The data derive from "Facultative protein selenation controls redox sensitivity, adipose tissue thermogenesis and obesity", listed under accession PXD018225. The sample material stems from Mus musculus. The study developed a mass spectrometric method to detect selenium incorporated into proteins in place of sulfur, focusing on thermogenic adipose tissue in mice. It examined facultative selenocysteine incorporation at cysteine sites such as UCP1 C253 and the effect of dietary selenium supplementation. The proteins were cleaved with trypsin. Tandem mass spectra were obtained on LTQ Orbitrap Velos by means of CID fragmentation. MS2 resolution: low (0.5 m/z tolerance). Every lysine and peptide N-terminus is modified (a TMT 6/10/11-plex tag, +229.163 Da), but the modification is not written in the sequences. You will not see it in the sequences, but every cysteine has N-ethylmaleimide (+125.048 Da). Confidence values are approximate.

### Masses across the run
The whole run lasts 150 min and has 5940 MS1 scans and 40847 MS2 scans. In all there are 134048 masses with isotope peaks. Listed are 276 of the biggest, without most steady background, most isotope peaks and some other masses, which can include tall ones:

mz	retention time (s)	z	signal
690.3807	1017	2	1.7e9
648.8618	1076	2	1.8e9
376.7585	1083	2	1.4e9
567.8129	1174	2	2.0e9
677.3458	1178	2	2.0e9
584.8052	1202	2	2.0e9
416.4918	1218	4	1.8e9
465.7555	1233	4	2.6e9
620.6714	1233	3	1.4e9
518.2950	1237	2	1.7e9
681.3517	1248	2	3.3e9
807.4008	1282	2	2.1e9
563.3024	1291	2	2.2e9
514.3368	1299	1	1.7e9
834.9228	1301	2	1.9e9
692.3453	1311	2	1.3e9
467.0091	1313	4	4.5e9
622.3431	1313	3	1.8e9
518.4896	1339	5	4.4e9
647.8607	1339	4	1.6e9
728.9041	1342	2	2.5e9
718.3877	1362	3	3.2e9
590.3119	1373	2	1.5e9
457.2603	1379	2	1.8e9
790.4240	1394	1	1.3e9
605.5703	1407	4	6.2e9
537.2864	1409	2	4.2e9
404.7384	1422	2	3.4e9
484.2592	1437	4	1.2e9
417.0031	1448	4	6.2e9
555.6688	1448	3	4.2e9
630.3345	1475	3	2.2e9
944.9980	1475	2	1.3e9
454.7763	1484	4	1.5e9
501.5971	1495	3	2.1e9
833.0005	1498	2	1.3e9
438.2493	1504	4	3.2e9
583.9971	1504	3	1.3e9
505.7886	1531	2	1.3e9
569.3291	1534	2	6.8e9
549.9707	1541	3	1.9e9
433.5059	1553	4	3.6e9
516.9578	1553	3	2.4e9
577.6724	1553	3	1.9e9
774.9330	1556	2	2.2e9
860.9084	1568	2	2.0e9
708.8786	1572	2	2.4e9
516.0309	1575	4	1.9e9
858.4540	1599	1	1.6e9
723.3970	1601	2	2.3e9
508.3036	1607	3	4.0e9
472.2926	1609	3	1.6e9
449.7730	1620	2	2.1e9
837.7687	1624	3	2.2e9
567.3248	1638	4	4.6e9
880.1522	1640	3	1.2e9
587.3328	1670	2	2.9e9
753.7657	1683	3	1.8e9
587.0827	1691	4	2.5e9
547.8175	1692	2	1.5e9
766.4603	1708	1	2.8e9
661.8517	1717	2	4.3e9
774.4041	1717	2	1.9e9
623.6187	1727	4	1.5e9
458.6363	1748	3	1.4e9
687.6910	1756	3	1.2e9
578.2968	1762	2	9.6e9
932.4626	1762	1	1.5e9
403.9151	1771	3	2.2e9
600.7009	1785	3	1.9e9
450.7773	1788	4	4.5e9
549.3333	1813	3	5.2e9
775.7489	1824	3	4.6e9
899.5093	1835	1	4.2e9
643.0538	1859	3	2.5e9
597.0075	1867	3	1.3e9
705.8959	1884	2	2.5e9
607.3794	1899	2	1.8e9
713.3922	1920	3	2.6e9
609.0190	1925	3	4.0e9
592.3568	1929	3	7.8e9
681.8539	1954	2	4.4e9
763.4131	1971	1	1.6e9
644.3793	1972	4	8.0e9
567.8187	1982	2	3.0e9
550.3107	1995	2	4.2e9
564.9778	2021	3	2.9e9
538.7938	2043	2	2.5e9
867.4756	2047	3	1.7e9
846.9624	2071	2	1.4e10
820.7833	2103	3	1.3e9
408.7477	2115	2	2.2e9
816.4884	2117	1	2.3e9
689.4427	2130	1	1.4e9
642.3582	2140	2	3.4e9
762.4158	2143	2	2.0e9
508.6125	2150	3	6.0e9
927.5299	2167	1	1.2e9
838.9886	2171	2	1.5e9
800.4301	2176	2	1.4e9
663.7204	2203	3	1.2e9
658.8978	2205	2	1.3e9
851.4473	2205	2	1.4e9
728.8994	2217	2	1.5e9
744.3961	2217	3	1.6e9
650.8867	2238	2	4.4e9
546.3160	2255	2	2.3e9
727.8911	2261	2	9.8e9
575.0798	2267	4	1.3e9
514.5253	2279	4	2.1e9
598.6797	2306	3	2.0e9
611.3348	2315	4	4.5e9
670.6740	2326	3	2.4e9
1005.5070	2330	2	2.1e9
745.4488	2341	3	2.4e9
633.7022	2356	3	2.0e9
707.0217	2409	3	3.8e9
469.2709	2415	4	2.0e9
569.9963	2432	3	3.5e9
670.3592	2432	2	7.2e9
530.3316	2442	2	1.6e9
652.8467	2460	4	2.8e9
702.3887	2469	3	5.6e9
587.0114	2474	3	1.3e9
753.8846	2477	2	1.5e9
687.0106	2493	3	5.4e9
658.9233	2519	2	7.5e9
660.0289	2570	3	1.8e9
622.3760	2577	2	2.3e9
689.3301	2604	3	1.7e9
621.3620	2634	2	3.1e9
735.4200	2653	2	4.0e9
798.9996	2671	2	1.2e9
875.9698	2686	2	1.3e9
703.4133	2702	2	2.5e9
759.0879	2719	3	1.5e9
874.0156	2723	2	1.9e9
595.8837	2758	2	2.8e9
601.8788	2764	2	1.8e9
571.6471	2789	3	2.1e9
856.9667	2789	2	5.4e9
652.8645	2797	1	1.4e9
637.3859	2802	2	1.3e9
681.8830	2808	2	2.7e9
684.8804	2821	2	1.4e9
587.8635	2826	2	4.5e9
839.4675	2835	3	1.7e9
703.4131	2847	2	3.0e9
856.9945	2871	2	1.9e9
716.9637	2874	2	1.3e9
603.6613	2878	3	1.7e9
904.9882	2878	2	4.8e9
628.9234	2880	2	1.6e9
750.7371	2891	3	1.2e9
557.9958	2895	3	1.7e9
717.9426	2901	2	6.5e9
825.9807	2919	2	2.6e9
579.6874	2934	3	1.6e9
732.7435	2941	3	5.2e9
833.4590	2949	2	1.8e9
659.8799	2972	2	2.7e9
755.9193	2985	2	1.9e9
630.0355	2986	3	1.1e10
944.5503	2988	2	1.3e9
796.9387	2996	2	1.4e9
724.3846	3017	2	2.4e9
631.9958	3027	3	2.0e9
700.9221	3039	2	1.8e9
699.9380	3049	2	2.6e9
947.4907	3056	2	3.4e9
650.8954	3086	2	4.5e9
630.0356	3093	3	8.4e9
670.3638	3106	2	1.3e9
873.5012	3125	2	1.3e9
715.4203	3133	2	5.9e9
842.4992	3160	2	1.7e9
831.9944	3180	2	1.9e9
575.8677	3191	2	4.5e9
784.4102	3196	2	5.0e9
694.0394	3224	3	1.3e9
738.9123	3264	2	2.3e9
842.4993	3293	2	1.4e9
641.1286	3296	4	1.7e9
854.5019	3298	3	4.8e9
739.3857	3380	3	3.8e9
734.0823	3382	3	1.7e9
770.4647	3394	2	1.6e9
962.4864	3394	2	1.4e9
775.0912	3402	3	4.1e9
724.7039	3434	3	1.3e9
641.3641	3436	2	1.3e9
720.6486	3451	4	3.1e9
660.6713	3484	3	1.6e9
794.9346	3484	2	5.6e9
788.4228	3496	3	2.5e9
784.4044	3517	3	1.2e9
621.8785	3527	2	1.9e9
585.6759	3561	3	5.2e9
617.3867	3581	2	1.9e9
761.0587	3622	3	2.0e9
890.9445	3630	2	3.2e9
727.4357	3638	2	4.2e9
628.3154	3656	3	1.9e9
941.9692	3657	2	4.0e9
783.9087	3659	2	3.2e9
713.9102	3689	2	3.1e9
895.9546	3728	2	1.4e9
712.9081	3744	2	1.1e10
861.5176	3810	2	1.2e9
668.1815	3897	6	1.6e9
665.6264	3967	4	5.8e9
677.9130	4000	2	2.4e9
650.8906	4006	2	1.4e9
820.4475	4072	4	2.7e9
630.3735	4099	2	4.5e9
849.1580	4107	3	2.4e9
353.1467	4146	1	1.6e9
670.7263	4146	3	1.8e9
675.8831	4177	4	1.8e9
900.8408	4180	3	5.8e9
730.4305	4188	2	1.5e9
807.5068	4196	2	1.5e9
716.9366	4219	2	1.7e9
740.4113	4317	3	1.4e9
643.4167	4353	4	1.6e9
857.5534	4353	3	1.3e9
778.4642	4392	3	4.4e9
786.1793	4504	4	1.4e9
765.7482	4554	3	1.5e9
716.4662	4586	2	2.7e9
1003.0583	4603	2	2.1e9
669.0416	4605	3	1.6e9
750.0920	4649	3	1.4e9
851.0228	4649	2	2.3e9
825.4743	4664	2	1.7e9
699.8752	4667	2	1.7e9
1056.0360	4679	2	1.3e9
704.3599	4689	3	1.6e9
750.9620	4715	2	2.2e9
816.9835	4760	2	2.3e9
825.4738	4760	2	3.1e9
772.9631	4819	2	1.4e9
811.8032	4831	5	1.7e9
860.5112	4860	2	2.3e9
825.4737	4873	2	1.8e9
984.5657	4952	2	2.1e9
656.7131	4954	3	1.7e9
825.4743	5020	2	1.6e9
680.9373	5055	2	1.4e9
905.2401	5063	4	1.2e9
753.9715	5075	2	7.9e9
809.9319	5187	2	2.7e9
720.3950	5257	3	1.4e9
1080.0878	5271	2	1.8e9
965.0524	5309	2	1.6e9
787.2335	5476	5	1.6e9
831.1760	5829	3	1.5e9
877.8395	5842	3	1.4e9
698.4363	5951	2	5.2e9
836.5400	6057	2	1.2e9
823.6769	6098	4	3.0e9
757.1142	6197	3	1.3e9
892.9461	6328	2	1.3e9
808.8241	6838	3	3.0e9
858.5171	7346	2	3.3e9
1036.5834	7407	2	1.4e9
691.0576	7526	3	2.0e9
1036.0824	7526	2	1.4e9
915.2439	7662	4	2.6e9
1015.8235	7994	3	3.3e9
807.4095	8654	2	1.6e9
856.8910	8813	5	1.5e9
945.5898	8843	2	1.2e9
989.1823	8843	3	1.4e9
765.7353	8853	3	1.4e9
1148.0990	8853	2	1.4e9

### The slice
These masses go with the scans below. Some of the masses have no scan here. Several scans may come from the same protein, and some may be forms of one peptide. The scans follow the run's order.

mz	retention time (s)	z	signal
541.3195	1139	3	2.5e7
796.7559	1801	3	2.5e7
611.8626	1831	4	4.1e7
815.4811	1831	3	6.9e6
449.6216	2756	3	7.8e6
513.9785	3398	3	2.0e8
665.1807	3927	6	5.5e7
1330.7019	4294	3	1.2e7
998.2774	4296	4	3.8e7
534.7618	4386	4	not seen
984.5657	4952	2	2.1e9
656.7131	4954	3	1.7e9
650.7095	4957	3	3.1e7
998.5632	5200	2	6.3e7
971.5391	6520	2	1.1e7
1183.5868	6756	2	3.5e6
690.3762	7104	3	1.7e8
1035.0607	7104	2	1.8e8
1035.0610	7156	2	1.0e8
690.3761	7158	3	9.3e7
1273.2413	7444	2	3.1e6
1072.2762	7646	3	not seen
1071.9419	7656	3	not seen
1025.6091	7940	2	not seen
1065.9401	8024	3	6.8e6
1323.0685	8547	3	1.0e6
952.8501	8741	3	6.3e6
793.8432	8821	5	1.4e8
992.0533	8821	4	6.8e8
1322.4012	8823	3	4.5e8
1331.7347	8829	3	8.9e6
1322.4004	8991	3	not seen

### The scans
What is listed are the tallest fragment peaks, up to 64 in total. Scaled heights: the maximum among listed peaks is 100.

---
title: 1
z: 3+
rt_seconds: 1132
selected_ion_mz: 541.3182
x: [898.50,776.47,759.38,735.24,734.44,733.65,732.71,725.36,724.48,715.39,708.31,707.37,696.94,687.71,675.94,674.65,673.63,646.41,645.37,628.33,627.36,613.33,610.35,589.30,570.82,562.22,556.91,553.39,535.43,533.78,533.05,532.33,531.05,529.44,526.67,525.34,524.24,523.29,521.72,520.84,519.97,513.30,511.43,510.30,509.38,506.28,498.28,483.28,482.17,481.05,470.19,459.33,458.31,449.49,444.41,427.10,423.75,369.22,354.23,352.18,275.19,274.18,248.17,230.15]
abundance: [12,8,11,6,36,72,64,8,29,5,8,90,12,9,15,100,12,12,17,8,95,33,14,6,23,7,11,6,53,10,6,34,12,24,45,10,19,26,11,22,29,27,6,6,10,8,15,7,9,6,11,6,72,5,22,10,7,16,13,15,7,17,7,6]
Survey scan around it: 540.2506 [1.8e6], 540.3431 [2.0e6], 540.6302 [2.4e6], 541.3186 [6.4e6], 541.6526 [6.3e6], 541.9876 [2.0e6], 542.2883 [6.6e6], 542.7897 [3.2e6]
Assigned peaks: 369.22 -> y3+; 482.17 -> y4+; 553.39 -> y5+; 610.35 -> y6+; 707.37 -> y7+; 354.23 -> y7++; 589.30 -> y11++; 532.33 -> b3+; 645.37 -> b4+; 759.38 -> b5+; 458.31 -> b6++; 570.82 -> b9++; 627.36 -> b10++; 675.94 -> b11++; 724.48 -> b12++; 352.18 -> y3-NH3+; 715.39 -> b12-H2O++; 708.31 -> y7+ M+1
Peptide: TNSLNRPGALPPR
Certainty: 99%
Other possibilities: nothing close

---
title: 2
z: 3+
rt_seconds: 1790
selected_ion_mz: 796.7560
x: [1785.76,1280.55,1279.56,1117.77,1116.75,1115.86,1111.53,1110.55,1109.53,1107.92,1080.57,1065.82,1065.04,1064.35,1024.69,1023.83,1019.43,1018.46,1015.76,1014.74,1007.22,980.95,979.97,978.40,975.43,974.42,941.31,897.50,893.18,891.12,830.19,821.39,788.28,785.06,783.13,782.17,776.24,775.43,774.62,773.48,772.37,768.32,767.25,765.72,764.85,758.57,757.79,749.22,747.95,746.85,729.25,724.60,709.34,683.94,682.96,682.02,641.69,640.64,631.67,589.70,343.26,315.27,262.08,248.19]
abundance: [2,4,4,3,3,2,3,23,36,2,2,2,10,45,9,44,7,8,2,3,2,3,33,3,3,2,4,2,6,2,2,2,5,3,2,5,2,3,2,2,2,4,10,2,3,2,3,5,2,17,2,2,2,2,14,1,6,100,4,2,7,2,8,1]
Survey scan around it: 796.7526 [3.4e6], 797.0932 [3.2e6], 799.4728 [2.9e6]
Assigned peaks: 262.08 -> y2+; 1279.56 -> y9+; 640.64 -> y9++; 746.85 -> y11++; 975.43 -> y16++; 1023.83 -> y17++; 682.96 -> y17+++; 343.26 -> b1+; 897.50 -> b7+; 1109.53 -> b9+; 941.31 -> b14++; 1064.35 -> b16++; 1110.55 -> b9+ M+1; 1280.55 -> y9+ M+1
Peptide: LPPATSTPDPSKTEMDSR
Certainty: 99%
Other possibilities: nothing close

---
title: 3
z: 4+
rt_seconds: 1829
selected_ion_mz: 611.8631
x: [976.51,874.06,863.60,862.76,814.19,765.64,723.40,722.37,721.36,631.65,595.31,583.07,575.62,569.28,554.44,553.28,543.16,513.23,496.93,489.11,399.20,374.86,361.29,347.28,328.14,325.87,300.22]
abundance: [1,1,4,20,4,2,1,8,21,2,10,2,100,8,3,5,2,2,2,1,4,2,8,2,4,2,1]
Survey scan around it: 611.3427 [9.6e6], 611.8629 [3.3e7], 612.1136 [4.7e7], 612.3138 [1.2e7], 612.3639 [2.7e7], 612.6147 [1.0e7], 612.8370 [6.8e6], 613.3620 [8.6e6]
Assigned peaks: 976.51 -> y9+; 814.19 -> y13++; 862.76 -> y14++; 575.62 -> y14+++; 631.65 -> y16+++; 553.28 -> b3+; 721.36 -> b5+; 361.29 -> b5++; 722.37 -> b5+ M+1
Peptide: EGHPAPPPVKPPPSPVNIR
Certainty: 90%
Other possibilities: nothing close

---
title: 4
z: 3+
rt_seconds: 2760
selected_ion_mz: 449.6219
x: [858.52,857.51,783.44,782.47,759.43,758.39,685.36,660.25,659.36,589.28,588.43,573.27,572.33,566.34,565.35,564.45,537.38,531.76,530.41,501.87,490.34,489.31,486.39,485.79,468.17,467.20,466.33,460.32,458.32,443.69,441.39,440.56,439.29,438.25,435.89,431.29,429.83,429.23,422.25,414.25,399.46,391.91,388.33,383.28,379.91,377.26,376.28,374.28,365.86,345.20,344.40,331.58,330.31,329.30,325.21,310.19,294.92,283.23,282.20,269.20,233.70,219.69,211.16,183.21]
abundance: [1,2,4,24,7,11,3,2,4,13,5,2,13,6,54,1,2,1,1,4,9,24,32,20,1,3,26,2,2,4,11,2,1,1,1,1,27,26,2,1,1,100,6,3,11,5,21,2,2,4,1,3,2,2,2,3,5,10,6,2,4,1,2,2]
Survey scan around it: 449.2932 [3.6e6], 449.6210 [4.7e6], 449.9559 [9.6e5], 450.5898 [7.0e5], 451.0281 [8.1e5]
Assigned peaks: 345.20 -> y3+; 458.32 -> y4+; 572.33 -> y5+; 685.36 -> y6+; 782.47 -> y7+; 391.91 -> y7++; 441.39 -> y8++; 466.33 -> b2+; 233.70 -> b2++; 565.35 -> b3+; 283.23 -> b3++; 388.33 -> b5++; 501.87 -> b7++; 537.38 -> a3+; 467.20 -> b2+ M+1; 566.34 -> b3+ M+1; 573.27 -> y5+ M+1; 783.44 -> y7+ M+1
Peptide: VHVPLNLGIR
Certainty: 99%
Other possibilities: nothing close

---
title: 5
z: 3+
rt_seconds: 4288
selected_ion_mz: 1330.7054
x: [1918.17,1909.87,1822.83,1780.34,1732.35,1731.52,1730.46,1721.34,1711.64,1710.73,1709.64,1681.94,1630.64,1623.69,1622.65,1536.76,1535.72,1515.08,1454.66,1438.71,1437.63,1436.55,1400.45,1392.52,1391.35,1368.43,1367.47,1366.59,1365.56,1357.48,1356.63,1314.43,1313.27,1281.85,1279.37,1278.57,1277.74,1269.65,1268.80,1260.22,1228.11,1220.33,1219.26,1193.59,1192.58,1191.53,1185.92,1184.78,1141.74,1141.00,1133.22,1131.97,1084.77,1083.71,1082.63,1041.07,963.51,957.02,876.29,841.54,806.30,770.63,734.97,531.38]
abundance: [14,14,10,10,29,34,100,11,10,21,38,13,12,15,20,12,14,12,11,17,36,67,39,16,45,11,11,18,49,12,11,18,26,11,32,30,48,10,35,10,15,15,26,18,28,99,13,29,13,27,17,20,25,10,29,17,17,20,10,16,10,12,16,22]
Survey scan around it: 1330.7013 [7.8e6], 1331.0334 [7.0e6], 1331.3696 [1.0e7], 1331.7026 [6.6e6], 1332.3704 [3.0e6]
Assigned peaks: 876.29 -> y9+; 963.51 -> y10+; 1191.53 -> y12+; 1278.57 -> y13+; 1365.56 -> y14+; 1436.55 -> y15+; 1535.72 -> y16+; 1622.65 -> y17+; 1709.64 -> y18+; 1822.83 -> y19+; 1909.87 -> y20+; 1454.66 -> y32++; 1730.46 -> y35++; 531.38 -> b3+; 1082.63 -> b6+; 734.97 -> b10++; 770.63 -> b11++; 841.54 -> b13++; 957.02 -> b16++; 1041.07 -> b18++; 1084.77 -> b19++; 1141.00 -> b20++; 1184.78 -> b21++; 1228.11 -> b22++; 1277.74 -> b23++; 1313.27 -> b24++; 1356.63 -> b25++; 1400.45 -> b26++; 1780.34 -> b34++; 1219.26 -> b22-H2O++; 1268.80 -> b23-H2O++; 1391.35 -> b26-H2O++; 1681.94 -> b13+ or y34++; 1083.71 -> b6+ M+1; 1192.58 -> y12+ M+1; 1366.59 -> y14+ M+1; 1437.63 -> y15+ M+1; 1536.76 -> y16+ M+1; 1623.69 -> y17+ M+1; 1710.73 -> y18+ M+1
Peptide: TSLPPKPGTMAAASSGPASLSSVASSPMSSSLGTAGQR
Certainty: 99%
Other possibilities: nothing close

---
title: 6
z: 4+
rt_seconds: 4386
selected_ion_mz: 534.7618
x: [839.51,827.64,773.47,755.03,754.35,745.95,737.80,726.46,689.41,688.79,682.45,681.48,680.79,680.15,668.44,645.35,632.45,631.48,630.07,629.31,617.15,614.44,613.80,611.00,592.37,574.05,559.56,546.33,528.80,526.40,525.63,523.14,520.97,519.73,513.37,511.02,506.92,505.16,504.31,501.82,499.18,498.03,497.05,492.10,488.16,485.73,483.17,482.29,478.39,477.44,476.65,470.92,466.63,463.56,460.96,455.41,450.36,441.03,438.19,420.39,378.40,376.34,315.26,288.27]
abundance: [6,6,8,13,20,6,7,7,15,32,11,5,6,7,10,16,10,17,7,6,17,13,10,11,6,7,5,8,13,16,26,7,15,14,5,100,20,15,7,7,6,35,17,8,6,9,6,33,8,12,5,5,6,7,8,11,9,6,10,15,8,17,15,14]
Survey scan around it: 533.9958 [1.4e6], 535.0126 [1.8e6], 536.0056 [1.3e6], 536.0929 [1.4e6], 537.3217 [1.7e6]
Assigned peaks: 288.27 -> y2+; 546.33 -> y4+; 645.35 -> y5+; 773.47 -> y6+; 631.48 -> y10++; 688.79 -> y11++; 754.35 -> y12++; 482.29 -> b2+; 629.31 -> b3+; 315.26 -> b3++; 438.19 -> b5++; 613.80 -> b8++; 682.45 -> b9++; 498.03 -> b10+++; 483.17 -> b2+ M+1
Peptide: DHFMDGFFHQVEEIR
Certainty: 99%
Other possibilities: nothing close

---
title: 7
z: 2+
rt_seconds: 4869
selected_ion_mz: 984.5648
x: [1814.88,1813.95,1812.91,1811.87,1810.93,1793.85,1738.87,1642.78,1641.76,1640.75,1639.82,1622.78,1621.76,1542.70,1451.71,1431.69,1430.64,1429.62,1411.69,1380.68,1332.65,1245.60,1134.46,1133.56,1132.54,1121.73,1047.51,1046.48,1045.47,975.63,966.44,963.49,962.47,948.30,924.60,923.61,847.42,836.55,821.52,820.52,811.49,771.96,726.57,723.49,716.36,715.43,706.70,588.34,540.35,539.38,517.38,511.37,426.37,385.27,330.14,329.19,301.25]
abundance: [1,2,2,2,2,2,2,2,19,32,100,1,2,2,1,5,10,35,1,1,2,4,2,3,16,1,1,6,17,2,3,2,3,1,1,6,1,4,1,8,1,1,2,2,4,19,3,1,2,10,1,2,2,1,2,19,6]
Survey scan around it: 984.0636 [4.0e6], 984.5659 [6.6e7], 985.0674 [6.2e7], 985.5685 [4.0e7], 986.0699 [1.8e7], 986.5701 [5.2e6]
Assigned peaks: 588.34 -> y6+; 716.36 -> y7+; 1045.47 -> y10+; 1132.54 -> y11+; 1245.60 -> y12+; 1332.65 -> y13+; 1429.62 -> y14+; 715.43 -> y14++; 1639.82 -> y16+; 820.52 -> y16++; 329.19 -> b1+; 539.38 -> b3+; 723.49 -> b5+; 836.55 -> b6+; 923.61 -> b7+; 1411.69 -> y14-H2O+; 301.25 -> a1+; 511.37 -> a3+; 975.63 -> precursor-H2O++; 540.35 -> b3+ M+1; 924.60 -> b7+ M+1; 1046.48 -> y10+ M+1; 1133.56 -> y11+ M+1; 1430.64 -> y14+ M+1; 1640.75 -> y16+ M+1
Peptide: VPLPSLSPTMQAGTIAR
Certainty: 99%
Other possibilities: nothing close

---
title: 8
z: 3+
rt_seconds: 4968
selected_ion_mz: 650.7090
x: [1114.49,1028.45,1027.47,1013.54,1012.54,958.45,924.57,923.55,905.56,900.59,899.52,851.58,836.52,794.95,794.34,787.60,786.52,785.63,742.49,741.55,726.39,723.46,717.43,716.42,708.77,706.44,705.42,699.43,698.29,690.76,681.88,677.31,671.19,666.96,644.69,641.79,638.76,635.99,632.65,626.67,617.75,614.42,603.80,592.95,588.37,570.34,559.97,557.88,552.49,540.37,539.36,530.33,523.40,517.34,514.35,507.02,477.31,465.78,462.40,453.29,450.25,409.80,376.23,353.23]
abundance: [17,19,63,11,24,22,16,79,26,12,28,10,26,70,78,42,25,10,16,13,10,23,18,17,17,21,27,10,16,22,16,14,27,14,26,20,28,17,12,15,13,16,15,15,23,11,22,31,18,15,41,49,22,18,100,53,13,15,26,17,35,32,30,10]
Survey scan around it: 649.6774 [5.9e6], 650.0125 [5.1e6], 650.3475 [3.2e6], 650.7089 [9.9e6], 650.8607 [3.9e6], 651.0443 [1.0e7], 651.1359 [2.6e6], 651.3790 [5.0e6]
Relative to scan 7, this peptide measures about 18.01 Da lighter. The peaks in common include that scan's b3+, b5+, b6+, b7+, y6+ and y7+. Shifted by that mass: scan 7's y10+ to 1027.47, y11+ to 1114.49.
Assigned peaks: 517.34 -> y5+; 588.37 -> y6+; 716.42 -> y7+; 465.78 -> y9++; 1027.47 -> y10+; 514.35 -> y10++; 1114.49 -> y11+; 557.88 -> y11++; 614.42 -> y12++; 539.36 -> b3+; 723.46 -> b5+; 836.52 -> b6+; 923.55 -> b7+; 552.49 -> b9++; 617.75 -> b10++; 681.88 -> b11++; 717.43 -> b12++; 570.34 -> y6-H2O+; 705.42 -> b5-H2O+; 905.56 -> b7-H2O+; 787.60 -> b14-H2O++; 540.37 -> b3+ M+1; 924.57 -> b7+ M+1; 1028.45 -> y10+ M+1
Peptide: VPLPSLSPT(-18.01)MQAGTIAR
Certainty: 85%
Other possibilities: something else, 15%

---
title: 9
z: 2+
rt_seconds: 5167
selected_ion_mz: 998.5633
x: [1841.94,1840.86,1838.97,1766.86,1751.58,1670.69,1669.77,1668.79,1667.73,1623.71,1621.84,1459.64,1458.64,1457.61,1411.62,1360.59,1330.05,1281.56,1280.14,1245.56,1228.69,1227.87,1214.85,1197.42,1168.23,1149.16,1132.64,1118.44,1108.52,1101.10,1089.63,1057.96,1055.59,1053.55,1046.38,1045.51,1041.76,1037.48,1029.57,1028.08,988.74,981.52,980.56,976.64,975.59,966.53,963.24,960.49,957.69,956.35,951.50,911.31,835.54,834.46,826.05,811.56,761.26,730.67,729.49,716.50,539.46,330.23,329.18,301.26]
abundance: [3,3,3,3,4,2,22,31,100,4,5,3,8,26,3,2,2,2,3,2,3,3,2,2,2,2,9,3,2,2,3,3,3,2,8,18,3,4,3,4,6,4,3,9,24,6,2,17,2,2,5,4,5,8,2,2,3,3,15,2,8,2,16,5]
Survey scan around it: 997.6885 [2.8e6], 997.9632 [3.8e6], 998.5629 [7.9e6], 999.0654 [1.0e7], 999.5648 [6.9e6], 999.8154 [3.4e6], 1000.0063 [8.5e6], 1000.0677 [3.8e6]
Assigned peaks: 716.50 -> y7+; 1045.51 -> y10+; 1132.64 -> y11+; 1245.56 -> y12+; 1360.59 -> y13+; 1457.61 -> y14+; 729.49 -> y14++; 1667.73 -> y16+; 834.46 -> y16++; 329.18 -> b1+; 539.46 -> b3+; 951.50 -> b7+; 301.26 -> a1+; 1046.38 -> y10+ M+1; 1458.64 -> y14+ M+1; 1668.79 -> y16+ M+1
Peptide: VPLPS(+27.99)LSPTMQAGTIAR
Certainty: 40%
Other possibilities: something else, 60%

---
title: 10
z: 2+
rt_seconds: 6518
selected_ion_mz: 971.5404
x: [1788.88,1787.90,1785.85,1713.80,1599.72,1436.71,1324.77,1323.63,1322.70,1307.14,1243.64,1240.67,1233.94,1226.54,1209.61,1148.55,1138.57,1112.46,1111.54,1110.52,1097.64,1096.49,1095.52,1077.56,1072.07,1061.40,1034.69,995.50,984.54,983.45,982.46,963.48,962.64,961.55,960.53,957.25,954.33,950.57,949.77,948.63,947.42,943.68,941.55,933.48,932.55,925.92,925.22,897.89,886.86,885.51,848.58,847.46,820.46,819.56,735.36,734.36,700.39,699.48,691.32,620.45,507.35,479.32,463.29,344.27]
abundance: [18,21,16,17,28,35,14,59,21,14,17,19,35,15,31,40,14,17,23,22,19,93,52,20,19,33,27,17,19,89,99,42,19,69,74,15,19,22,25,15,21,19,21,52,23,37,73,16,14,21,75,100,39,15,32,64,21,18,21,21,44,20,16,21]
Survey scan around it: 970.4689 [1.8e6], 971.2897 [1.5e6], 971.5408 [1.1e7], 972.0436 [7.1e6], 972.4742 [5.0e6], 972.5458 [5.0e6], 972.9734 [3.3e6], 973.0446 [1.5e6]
Assigned peaks: 699.48 -> y5+; 885.51 -> y7+; 982.46 -> y8+; 1095.52 -> y9+; 1322.70 -> y11+; 344.27 -> b1+; 507.35 -> b2+; 620.45 -> b3+; 734.36 -> b4+; 847.46 -> b5+; 960.53 -> b6+; 1243.64 -> b9+; 1077.56 -> y9-H2O+; 1226.54 -> b9-NH3+; 479.32 -> a2+; 932.55 -> a6+; 963.48 -> precursor-NH3++; 735.36 -> b4+ M+1
Peptide: NYLNILPGEFYITR
Certainty: 99%
Other possibilities: nothing close

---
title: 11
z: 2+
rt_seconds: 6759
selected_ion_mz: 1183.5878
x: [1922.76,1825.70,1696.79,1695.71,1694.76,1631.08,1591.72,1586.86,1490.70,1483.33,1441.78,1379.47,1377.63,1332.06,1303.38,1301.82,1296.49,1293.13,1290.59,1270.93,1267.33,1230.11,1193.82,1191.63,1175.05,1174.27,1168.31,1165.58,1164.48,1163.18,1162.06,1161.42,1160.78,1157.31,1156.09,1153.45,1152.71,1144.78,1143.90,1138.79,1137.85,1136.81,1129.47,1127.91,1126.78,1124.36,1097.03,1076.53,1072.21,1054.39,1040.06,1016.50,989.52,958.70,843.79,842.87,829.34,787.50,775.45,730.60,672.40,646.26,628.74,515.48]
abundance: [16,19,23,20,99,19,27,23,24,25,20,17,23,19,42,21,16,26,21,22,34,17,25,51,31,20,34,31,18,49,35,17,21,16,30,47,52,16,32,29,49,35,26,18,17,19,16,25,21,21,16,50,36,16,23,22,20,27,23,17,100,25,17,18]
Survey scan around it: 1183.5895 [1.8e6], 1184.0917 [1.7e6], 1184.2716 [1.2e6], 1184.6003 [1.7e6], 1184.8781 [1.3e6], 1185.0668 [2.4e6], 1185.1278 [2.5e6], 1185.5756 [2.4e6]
Assigned peaks: 672.40 -> y6+; 1290.59 -> y11+; 1377.63 -> y12+; 1490.70 -> y13+; 1591.72 -> y14+; 646.26 -> b4+; 775.45 -> b5+; 989.52 -> b7+; 1076.53 -> b8+; 1191.63 -> b9+; 1694.76 -> b13+; 1825.70 -> b14+; 787.50 -> y7+ or y14-H2O++; 1922.76 -> y17+ or b15+; 1175.05 -> precursor-H2O++; 1695.71 -> b13+ M+1
Peptide: LTAMETLSDMQEDMPLGVR
Certainty: 99%
Other possibilities: nothing close

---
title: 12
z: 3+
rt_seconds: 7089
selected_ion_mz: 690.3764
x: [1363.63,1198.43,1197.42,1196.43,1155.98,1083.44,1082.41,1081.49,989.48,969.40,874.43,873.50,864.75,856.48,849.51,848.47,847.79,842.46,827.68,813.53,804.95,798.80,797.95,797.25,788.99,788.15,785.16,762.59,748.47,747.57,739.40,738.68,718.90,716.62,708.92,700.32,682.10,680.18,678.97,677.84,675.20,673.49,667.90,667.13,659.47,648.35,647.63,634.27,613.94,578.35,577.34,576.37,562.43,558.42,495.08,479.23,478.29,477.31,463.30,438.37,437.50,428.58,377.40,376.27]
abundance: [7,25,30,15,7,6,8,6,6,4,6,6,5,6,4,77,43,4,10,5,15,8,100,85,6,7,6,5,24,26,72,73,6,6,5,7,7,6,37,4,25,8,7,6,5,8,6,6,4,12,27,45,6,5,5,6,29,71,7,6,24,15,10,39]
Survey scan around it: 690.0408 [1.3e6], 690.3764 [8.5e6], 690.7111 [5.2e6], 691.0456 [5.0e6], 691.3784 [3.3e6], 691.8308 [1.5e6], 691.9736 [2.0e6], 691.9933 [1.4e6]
Assigned peaks: 376.27 -> y1+; 477.31 -> y2+; 576.37 -> y3+; 873.50 -> y6+; 437.50 -> y6++; 1081.49 -> b6+; 1196.43 -> b7+; 747.57 -> b10++; 797.25 -> b11++; 847.79 -> b12++; 558.42 -> y3-H2O+; 856.48 -> y6-NH3+; 428.58 -> y6-H2O++ or y6-NH3++; 738.68 -> y10++ or b10-H2O++; 377.40 -> y1+ M+1
Peptide: FESFCLDPSLVTK
Certainty: 99%
Other possibilities: nothing close

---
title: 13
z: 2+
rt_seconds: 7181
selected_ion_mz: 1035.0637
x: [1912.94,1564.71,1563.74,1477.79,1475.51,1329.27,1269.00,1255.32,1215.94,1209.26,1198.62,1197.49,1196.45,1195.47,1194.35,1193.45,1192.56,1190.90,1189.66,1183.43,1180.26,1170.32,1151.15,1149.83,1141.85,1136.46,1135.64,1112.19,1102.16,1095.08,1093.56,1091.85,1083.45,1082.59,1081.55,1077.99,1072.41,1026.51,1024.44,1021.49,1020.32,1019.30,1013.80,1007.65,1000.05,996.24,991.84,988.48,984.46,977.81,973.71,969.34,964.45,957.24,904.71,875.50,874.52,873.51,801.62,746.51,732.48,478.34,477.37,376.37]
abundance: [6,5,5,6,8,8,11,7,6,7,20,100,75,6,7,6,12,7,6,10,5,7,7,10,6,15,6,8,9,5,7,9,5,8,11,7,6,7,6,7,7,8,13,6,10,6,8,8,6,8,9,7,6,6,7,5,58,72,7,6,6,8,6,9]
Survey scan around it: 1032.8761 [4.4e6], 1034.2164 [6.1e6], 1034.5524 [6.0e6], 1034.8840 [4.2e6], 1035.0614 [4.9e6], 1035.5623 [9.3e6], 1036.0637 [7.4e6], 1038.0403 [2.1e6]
The same neutral mass as scan 12, in a different charge state, but 2 min later. Shared peaks include scan 12's b6+, b7+, y1+, y2+ and y6+.
Assigned peaks: 376.37 -> y1+; 477.37 -> y2+; 873.51 -> y6+; 988.48 -> y7+; 1563.74 -> y11+; 1081.55 -> b6+; 1196.45 -> b7+; 1475.51 -> b10-H2O+; 478.34 -> a2+; 1082.59 -> b6+ M+1
Peptide: FESFCLDPSLVTK
Certainty: 99%
Other possibilities: nothing close

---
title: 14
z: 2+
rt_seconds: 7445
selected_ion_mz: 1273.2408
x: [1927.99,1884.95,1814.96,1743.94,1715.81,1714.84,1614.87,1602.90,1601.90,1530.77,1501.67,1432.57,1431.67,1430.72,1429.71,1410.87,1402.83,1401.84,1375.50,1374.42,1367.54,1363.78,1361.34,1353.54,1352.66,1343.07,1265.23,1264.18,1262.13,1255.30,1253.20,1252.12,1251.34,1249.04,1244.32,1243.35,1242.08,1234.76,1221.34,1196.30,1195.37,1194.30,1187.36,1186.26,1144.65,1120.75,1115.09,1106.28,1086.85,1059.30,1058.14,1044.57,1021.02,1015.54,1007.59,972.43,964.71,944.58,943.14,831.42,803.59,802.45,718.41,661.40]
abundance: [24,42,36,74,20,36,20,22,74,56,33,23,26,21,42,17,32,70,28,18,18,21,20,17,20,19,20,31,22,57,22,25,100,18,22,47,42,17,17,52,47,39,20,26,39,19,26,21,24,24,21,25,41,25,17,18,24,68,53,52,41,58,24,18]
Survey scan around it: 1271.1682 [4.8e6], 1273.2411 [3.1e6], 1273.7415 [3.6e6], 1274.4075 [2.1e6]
Assigned peaks: 802.45 -> y7+; 1044.57 -> y9+; 1401.84 -> y10+; 1530.77 -> y11+; 1601.90 -> y12+; 1714.84 -> y13+; 1884.95 -> y15+; 943.14 -> y15++; 1007.59 -> y16++; 1058.14 -> y17++; 1086.85 -> y18++; 1115.09 -> y19++; 661.40 -> b5+; 718.41 -> b6+; 831.42 -> b7+; 944.58 -> b8+; 1015.54 -> b9+; 1144.65 -> b10+; 1501.67 -> b11+; 1614.87 -> b12+; 1743.94 -> b13+; 1814.96 -> b14+; 1927.99 -> b15+; 964.71 -> b15++; 1021.02 -> b16++; 1186.26 -> b19++; 1106.28 -> y19-H2O++; 1264.18 -> precursor-H2O++; 1402.83 -> y10+ M+1; 1602.90 -> y12+ M+1; 1715.81 -> y13+ M+1
Peptide: SGGTEGLLAEKLEALITQTR
Certainty: 99%
Other possibilities: nothing close

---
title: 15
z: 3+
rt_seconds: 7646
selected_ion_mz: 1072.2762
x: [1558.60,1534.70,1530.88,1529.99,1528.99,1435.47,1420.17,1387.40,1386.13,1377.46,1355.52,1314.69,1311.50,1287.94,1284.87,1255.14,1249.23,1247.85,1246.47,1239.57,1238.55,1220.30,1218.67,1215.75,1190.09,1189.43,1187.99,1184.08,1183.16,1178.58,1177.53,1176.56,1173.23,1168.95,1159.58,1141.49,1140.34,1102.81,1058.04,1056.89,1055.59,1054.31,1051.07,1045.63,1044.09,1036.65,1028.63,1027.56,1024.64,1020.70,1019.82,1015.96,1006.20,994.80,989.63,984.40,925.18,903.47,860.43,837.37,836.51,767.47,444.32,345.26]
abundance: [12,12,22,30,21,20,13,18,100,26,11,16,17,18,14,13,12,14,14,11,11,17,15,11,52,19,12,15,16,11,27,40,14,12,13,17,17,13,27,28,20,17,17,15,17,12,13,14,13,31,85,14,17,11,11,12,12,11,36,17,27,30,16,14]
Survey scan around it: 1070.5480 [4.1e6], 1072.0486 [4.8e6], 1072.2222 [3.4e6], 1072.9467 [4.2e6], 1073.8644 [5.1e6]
Assigned peaks: 836.51 -> y5+; 1176.56 -> y8+; 1102.81 -> y14++; 1215.75 -> y16++; 1287.94 -> y18++; 1386.13 -> y20++; 1435.47 -> y21++; 345.26 -> b1+; 444.32 -> b2+; 1238.55 -> b9+; 1019.82 -> b14++; 1190.09 -> b17++; 1246.47 -> b18++; 1420.17 -> b21++; 1159.58 -> y8-NH3+ or y15++; 837.37 -> y5+ M+1; 1177.53 -> y8+ M+1; 1239.57 -> b9+ M+1
Peptide: DVPVGSIICITVEKPQDIEAFK via the M+1 peak
Certainty: 90%
Other possibilities: DVPVGSIICITVEKPQ(+0.98)DIEAFK, 5%
Deamidation and a 13C precursor both add about 1 Da.

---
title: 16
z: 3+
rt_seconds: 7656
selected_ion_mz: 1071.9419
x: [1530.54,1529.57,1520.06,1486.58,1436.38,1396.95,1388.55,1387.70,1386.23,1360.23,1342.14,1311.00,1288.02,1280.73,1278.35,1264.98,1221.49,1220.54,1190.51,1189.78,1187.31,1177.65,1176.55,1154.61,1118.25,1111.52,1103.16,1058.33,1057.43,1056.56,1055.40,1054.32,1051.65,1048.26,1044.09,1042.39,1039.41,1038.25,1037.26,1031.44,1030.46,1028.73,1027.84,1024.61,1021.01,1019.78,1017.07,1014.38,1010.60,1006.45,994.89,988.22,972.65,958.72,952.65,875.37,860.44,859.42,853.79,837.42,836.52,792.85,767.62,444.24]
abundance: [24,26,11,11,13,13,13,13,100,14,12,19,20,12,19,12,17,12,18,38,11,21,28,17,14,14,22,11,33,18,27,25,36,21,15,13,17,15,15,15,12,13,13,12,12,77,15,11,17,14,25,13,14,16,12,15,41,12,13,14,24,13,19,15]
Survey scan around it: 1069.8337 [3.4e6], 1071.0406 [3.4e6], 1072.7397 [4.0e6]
Assigned peaks: 836.52 -> y5+; 1176.55 -> y8+; 1288.02 -> y18++; 1386.23 -> y20++; 444.24 -> b2+; 1010.60 -> b8+; 1019.78 -> b14++; 1189.78 -> b17++; 1311.00 -> b19++; 837.42 -> y5+ M+1; 1177.65 -> y8+ M+1
Peptide: DVPVGSIICITVEKPQDIEAFK
Certainty: 90%
Other possibilities: nothing close

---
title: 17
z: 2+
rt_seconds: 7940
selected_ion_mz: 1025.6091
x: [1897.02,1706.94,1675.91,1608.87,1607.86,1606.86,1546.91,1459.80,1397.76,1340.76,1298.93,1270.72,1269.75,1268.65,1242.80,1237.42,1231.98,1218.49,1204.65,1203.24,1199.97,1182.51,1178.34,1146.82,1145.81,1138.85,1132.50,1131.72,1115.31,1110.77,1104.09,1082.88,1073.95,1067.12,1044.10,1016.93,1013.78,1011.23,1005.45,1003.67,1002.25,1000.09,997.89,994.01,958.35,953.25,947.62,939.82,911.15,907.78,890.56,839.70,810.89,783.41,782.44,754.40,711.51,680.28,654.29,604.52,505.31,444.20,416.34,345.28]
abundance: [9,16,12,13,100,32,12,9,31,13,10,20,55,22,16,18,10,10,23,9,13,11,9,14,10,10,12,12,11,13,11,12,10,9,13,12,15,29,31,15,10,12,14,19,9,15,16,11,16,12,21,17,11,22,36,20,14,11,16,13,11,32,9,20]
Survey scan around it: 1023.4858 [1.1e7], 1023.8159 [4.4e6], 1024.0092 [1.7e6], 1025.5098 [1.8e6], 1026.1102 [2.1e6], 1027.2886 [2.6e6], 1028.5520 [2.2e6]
Assigned peaks: 505.31 -> y2+; 1268.65 -> y8+; 1606.86 -> y12+; 345.28 -> b1+; 444.20 -> b2+; 654.29 -> b4+; 711.51 -> b5+; 782.44 -> b6+; 416.34 -> a2+; 754.40 -> a6+; 783.41 -> b6+ M+1
Peptide: DVPLGAPLCIIVEK
Certainty: 90%
Other possibilities: nothing close

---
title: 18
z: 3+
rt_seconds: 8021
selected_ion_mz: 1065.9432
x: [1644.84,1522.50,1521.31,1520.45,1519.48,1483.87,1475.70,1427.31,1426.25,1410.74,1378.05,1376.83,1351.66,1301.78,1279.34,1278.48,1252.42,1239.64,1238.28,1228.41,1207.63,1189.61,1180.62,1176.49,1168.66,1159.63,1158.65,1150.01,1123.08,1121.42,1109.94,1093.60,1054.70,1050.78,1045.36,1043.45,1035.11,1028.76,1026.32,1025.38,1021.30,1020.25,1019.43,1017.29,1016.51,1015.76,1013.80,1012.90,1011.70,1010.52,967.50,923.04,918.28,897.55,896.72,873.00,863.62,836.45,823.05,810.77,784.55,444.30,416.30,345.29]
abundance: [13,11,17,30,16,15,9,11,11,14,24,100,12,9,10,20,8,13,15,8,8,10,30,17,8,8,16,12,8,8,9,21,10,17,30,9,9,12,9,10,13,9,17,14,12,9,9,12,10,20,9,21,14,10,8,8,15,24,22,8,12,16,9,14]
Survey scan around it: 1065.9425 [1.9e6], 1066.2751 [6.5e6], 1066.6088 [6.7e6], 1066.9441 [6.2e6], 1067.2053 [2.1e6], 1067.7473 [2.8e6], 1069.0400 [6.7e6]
Assigned peaks: 836.45 -> y5+; 1176.49 -> y8+; 1644.84 -> y10+; 923.04 -> y12++; 1093.60 -> y14++; 1150.01 -> y15++; 1376.83 -> y20++; 918.28 -> y20+++; 1426.25 -> y21++; 345.29 -> b1+; 444.30 -> b2+; 784.55 -> b6+; 897.55 -> b7+; 1351.66 -> b10+; 1123.08 -> b16++; 1180.62 -> b17++; 1301.78 -> b19++; 1410.74 -> b21++; 1158.65 -> y8-H2O+; 863.62 -> y11-H2O++; 416.30 -> a2+; 823.05 -> b13-H2O++ or y10++; 1010.52 -> b8+ or b14++; 1159.63 -> y8-H2O+ M+1
Peptide: DVPVGSIICITVE(-18.01)KPQDIEAFK
Certainty: 45%
Other possibilities: DVPVGSIICITVEKPQD(-18.01)IEAFK, 40%; something else, 15%
These differ only in where the modification sits.

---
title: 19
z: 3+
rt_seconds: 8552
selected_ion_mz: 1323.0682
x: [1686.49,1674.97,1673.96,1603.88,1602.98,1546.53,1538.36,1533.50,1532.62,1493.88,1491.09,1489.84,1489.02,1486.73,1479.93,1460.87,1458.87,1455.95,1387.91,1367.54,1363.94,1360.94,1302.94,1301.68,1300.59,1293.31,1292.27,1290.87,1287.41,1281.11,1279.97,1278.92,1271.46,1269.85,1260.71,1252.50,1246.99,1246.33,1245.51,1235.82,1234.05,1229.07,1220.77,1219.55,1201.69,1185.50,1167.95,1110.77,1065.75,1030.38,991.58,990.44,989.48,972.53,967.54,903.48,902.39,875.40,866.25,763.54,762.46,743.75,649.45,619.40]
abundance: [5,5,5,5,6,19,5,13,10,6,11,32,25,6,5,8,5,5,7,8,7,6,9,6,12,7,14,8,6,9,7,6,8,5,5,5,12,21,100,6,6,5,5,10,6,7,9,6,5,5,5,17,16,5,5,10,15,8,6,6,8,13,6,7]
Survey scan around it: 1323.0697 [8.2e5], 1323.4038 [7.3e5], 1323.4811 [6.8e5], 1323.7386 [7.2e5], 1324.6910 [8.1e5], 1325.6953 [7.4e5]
Assigned peaks: 619.40 -> y3+; 902.39 -> y6+; 743.75 -> y9++; 1292.27 -> y19++; 1489.02 -> y23++; 649.45 -> b4+; 762.46 -> b5+; 875.40 -> b6+; 989.48 -> b7+; 1532.62 -> b24++; 1673.96 -> b27++; 972.53 -> b7-NH3+; 903.48 -> y6+ M+1
Peptide: NFSAIINPPQACILAIGASEDKLIPADNEK via the M+2 peak
Certainty: 80%
Other possibilities: something else, 20%

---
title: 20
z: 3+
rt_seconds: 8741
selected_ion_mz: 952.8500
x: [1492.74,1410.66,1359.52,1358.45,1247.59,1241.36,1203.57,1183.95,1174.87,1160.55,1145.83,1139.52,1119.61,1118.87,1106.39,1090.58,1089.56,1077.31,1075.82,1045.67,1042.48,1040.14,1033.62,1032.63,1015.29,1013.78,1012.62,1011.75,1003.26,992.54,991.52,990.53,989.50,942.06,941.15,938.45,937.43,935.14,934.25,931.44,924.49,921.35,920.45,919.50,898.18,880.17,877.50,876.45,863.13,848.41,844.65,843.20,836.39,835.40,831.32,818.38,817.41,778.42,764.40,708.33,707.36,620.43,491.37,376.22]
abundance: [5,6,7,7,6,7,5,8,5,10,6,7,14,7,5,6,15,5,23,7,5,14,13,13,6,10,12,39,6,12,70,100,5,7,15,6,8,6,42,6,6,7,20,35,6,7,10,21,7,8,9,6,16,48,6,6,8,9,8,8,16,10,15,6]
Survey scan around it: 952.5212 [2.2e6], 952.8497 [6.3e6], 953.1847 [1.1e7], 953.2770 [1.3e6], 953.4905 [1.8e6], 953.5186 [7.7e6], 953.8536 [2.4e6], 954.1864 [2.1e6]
Assigned peaks: 376.22 -> y1+; 491.37 -> y2+; 620.43 -> y3+; 707.36 -> y4+; 778.42 -> y5+; 835.40 -> y6+; 934.25 -> y15++; 1139.52 -> y19++; 876.45 -> b6+; 990.53 -> b7+; 863.13 -> b13++; 919.50 -> b14++; 1011.75 -> b16++; 1040.14 -> b17++; 1075.82 -> b18++; 1241.36 -> b21++; 817.41 -> y6-H2O+; 931.44 -> y7-NH3+; 708.33 -> y4+ M+1; 836.39 -> y6+ M+1; 877.50 -> b6+ M+1; 991.52 -> b7+ M+1
Peptide: N(+0.98)FSAIINPPQACILAIGASEDK
Certainty: 70%
Other possibilities: NFSAIIN(+0.98)PPQACILAIGASEDK, 15%; something else, 15%
These differ only in where the modification sits.

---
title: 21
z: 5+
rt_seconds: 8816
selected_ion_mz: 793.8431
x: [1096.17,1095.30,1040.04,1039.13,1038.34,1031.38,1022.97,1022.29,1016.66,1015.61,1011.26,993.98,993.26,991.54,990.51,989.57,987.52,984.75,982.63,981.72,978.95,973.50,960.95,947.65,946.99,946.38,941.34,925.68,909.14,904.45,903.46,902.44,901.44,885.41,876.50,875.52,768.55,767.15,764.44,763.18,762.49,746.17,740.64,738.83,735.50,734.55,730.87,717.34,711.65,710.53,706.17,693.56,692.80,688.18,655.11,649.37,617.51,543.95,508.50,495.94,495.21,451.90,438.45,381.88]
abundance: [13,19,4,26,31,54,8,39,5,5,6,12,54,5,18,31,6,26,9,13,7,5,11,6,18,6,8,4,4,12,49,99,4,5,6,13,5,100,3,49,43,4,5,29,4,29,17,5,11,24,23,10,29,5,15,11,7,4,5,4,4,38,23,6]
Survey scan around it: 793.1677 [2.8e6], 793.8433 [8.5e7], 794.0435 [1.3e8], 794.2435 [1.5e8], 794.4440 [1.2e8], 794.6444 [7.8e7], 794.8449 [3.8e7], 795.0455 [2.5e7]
Assigned peaks: 734.55 -> y4+; 902.44 -> y6+; 451.90 -> y6++; 1015.61 -> y7+; 508.50 -> y7++; 909.14 -> y12++; 710.53 -> y16+++; 993.26 -> y23+++; 649.37 -> b4+; 762.49 -> b5+; 875.52 -> b6+; 438.45 -> b6++; 989.57 -> b7+; 1011.26 -> b16++; 717.34 -> y4-NH3+; 735.50 -> y4+ M+1; 876.50 -> b6+ M+1; 903.46 -> y6+ M+1; 990.51 -> b7+ M+1
Peptide: NFSAIINPPQACILAIGASEDKLIPADNEK
Certainty: 90%
Other possibilities: nothing close

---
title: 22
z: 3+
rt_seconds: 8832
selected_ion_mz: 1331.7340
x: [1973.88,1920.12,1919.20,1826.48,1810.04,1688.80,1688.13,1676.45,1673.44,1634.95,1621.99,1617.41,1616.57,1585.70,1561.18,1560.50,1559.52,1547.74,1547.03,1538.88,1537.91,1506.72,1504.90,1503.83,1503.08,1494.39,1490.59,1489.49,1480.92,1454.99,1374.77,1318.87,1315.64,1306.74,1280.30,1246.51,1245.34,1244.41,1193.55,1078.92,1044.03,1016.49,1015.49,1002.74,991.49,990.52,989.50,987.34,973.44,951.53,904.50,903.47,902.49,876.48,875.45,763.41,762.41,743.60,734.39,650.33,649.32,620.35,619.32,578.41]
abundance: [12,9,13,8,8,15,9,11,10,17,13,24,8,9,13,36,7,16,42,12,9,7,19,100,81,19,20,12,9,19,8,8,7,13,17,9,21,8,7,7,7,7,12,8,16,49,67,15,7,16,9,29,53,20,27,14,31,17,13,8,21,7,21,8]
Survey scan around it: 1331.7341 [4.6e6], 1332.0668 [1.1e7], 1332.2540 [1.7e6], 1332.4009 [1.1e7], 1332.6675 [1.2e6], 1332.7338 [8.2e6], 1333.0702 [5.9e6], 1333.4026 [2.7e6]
Assigned peaks: 619.32 -> y3+; 734.39 -> y4+; 902.49 -> y6+; 1015.49 -> y7+; 743.60 -> y9++; 1044.03 -> y15++; 1078.92 -> y16++; 1503.08 -> y23++; 1616.57 -> y25++; 578.41 -> b3+; 649.32 -> b4+; 762.41 -> b5+; 875.45 -> b6+; 989.50 -> b7+; 1688.13 -> b27++; 1480.92 -> b23-H2O++; 620.35 -> y3+ M+1; 650.33 -> b4+ M+1; 763.41 -> b5+ M+1; 903.47 -> y6+ M+1; 990.52 -> b7+ M+1; 1016.49 -> y7+ M+1
Peptide: NFSAIINPPQACILAIGAS(+27.99)EDKLIPADNEK
Certainty: 35%
Other possibilities: something else, 65%

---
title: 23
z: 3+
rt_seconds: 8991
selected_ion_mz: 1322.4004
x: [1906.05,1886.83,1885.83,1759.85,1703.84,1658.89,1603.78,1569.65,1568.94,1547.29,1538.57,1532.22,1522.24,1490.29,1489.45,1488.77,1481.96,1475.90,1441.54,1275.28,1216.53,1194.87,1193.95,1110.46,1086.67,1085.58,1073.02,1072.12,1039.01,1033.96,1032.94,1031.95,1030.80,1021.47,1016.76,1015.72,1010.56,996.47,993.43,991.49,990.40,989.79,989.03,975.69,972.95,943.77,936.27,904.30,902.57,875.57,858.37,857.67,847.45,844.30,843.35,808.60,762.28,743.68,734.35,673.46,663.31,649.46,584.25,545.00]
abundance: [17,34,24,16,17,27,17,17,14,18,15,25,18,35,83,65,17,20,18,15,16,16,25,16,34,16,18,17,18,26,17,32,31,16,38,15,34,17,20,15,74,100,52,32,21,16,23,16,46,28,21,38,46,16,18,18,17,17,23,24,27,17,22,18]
The same neutral mass as scan 21, in a different charge state, but 3 min later. The peaks in common include that scan's b4+, b6+, b7+, y4+, y6+ and y7+.
Assigned peaks: 734.35 -> y4+; 902.57 -> y6+; 1015.72 -> y7+; 743.68 -> y9++; 1488.77 -> y23++; 1658.89 -> y26++; 649.46 -> b4+; 875.57 -> b6+; 989.79 -> b7+; 1086.67 -> b8+; 1475.90 -> b23++; 1030.80 -> b17-H2O++
Peptide: NFSAIINPPQACILAIGASEDKLIPADNEK
Certainty: 90%
Other possibilities: nothing close

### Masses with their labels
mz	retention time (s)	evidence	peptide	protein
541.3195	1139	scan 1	TNSLNRPGALPPR	Sh3kbp1
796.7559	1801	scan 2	LPPATSTPDPSKTEMDSR	Sh3kbp1
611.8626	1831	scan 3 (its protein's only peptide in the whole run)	EGHPAPPPVKPPPSPVNIR	Wipf2 (rests on one peptide)
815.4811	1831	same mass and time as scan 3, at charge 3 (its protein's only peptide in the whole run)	EGHPAPPPVKPPPSPVNIR	Wipf2 (rests on one peptide)
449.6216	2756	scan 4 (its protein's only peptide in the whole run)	VHVPLNLGIR	Clstn3 (rests on one peptide)
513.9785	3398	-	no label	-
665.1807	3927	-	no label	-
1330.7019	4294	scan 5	TSLPPKPGTMAAASSGPASLSSVASSPMSSSLGTAGQR	Sh3kbp1
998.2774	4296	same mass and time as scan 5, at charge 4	TSLPPKPGTMAAASSGPASLSSVASSPMSSSLGTAGQR	Sh3kbp1
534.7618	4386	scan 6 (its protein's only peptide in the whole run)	DHFMDGFFHQVEEIR	Stx2 (rests on one peptide)
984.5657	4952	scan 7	VPLPSLSPTMQAGTIAR	Dlat
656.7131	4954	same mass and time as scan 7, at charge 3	VPLPSLSPTMQAGTIAR	Dlat
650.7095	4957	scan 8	VPLPSLSPT(-18.01)MQAGTIAR	Dlat
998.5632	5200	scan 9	VPLPS(+27.99)LSPTMQAGTIAR (only a guess)	Dlat, if the peptide is right
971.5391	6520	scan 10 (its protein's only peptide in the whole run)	NYLNILPGEFYITR	Ferry3 (rests on one peptide)
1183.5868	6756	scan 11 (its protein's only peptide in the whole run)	LTAMETLSDMQEDMPLGVR	Dmpk (or a close relative) (rests on one peptide)
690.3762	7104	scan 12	FESFCLDPSLVTK	Srp68
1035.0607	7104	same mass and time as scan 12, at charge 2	FESFCLDPSLVTK	Srp68
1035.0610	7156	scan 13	FESFCLDPSLVTK	Srp68
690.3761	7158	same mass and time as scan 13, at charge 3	FESFCLDPSLVTK	Srp68
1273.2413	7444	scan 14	SGGTEGLLAEKLEALITQTR	Srp68
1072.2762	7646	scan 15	DVPVGSIICITVEKPQDIEAFK via the M+1 peak	Dlat
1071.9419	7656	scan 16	DVPVGSIICITVEKPQDIEAFK	Dlat
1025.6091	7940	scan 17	DVPLGAPLCIIVEK	Dlat
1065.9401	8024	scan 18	DVPVGSIICITVE(-18.01)KPQDIEAFK (site uncertain)	Dlat
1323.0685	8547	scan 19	NFSAIINPPQACILAIGASEDKLIPADNEK via the M+2 peak (uncertain)	Dlat, if the peptide is right
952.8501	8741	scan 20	N(+0.98)FSAIINPPQACILAIGASEDK (site uncertain)	Dlat
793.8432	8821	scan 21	NFSAIINPPQACILAIGASEDKLIPADNEK	Dlat
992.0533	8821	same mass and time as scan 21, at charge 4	NFSAIINPPQACILAIGASEDKLIPADNEK	Dlat
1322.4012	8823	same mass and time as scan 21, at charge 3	NFSAIINPPQACILAIGASEDKLIPADNEK	Dlat
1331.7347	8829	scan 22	NFSAIINPPQACILAIGAS(+27.99)EDKLIPADNEK (only a guess)	Dlat, if the peptide is right
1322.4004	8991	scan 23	NFSAIINPPQACILAIGASEDKLIPADNEK	Dlat

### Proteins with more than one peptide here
- Scans 1, 2 and 5: 3 peptides of SH3 domain-containing kinase-binding protein 1 (Sh3kbp1, Q8R550). These scans cover residues 292-309, 452-464 and 591-628 of its 709 residues.
- Scans 7, 8, 15, 16, 17, 18, 20, 21 and 23: 5 peptides of Dihydrolipoyllysine-residue acetyltransferase component of pyruvate dehydrogenase complex, mitochondrial (Dlat, Q8BMF4). These scans cover residues 93-109, 155-176, 282-295 and 570-599 of its 642 residues. Scans 9, 19 and 22 may belong here too.
- Scans 12, 13 and 14: 2 peptides of Signal recognition particle subunit SRP68 (Srp68, Q8BMA6). These scans cover residues 266-285 and 556-568 of its 625 residues.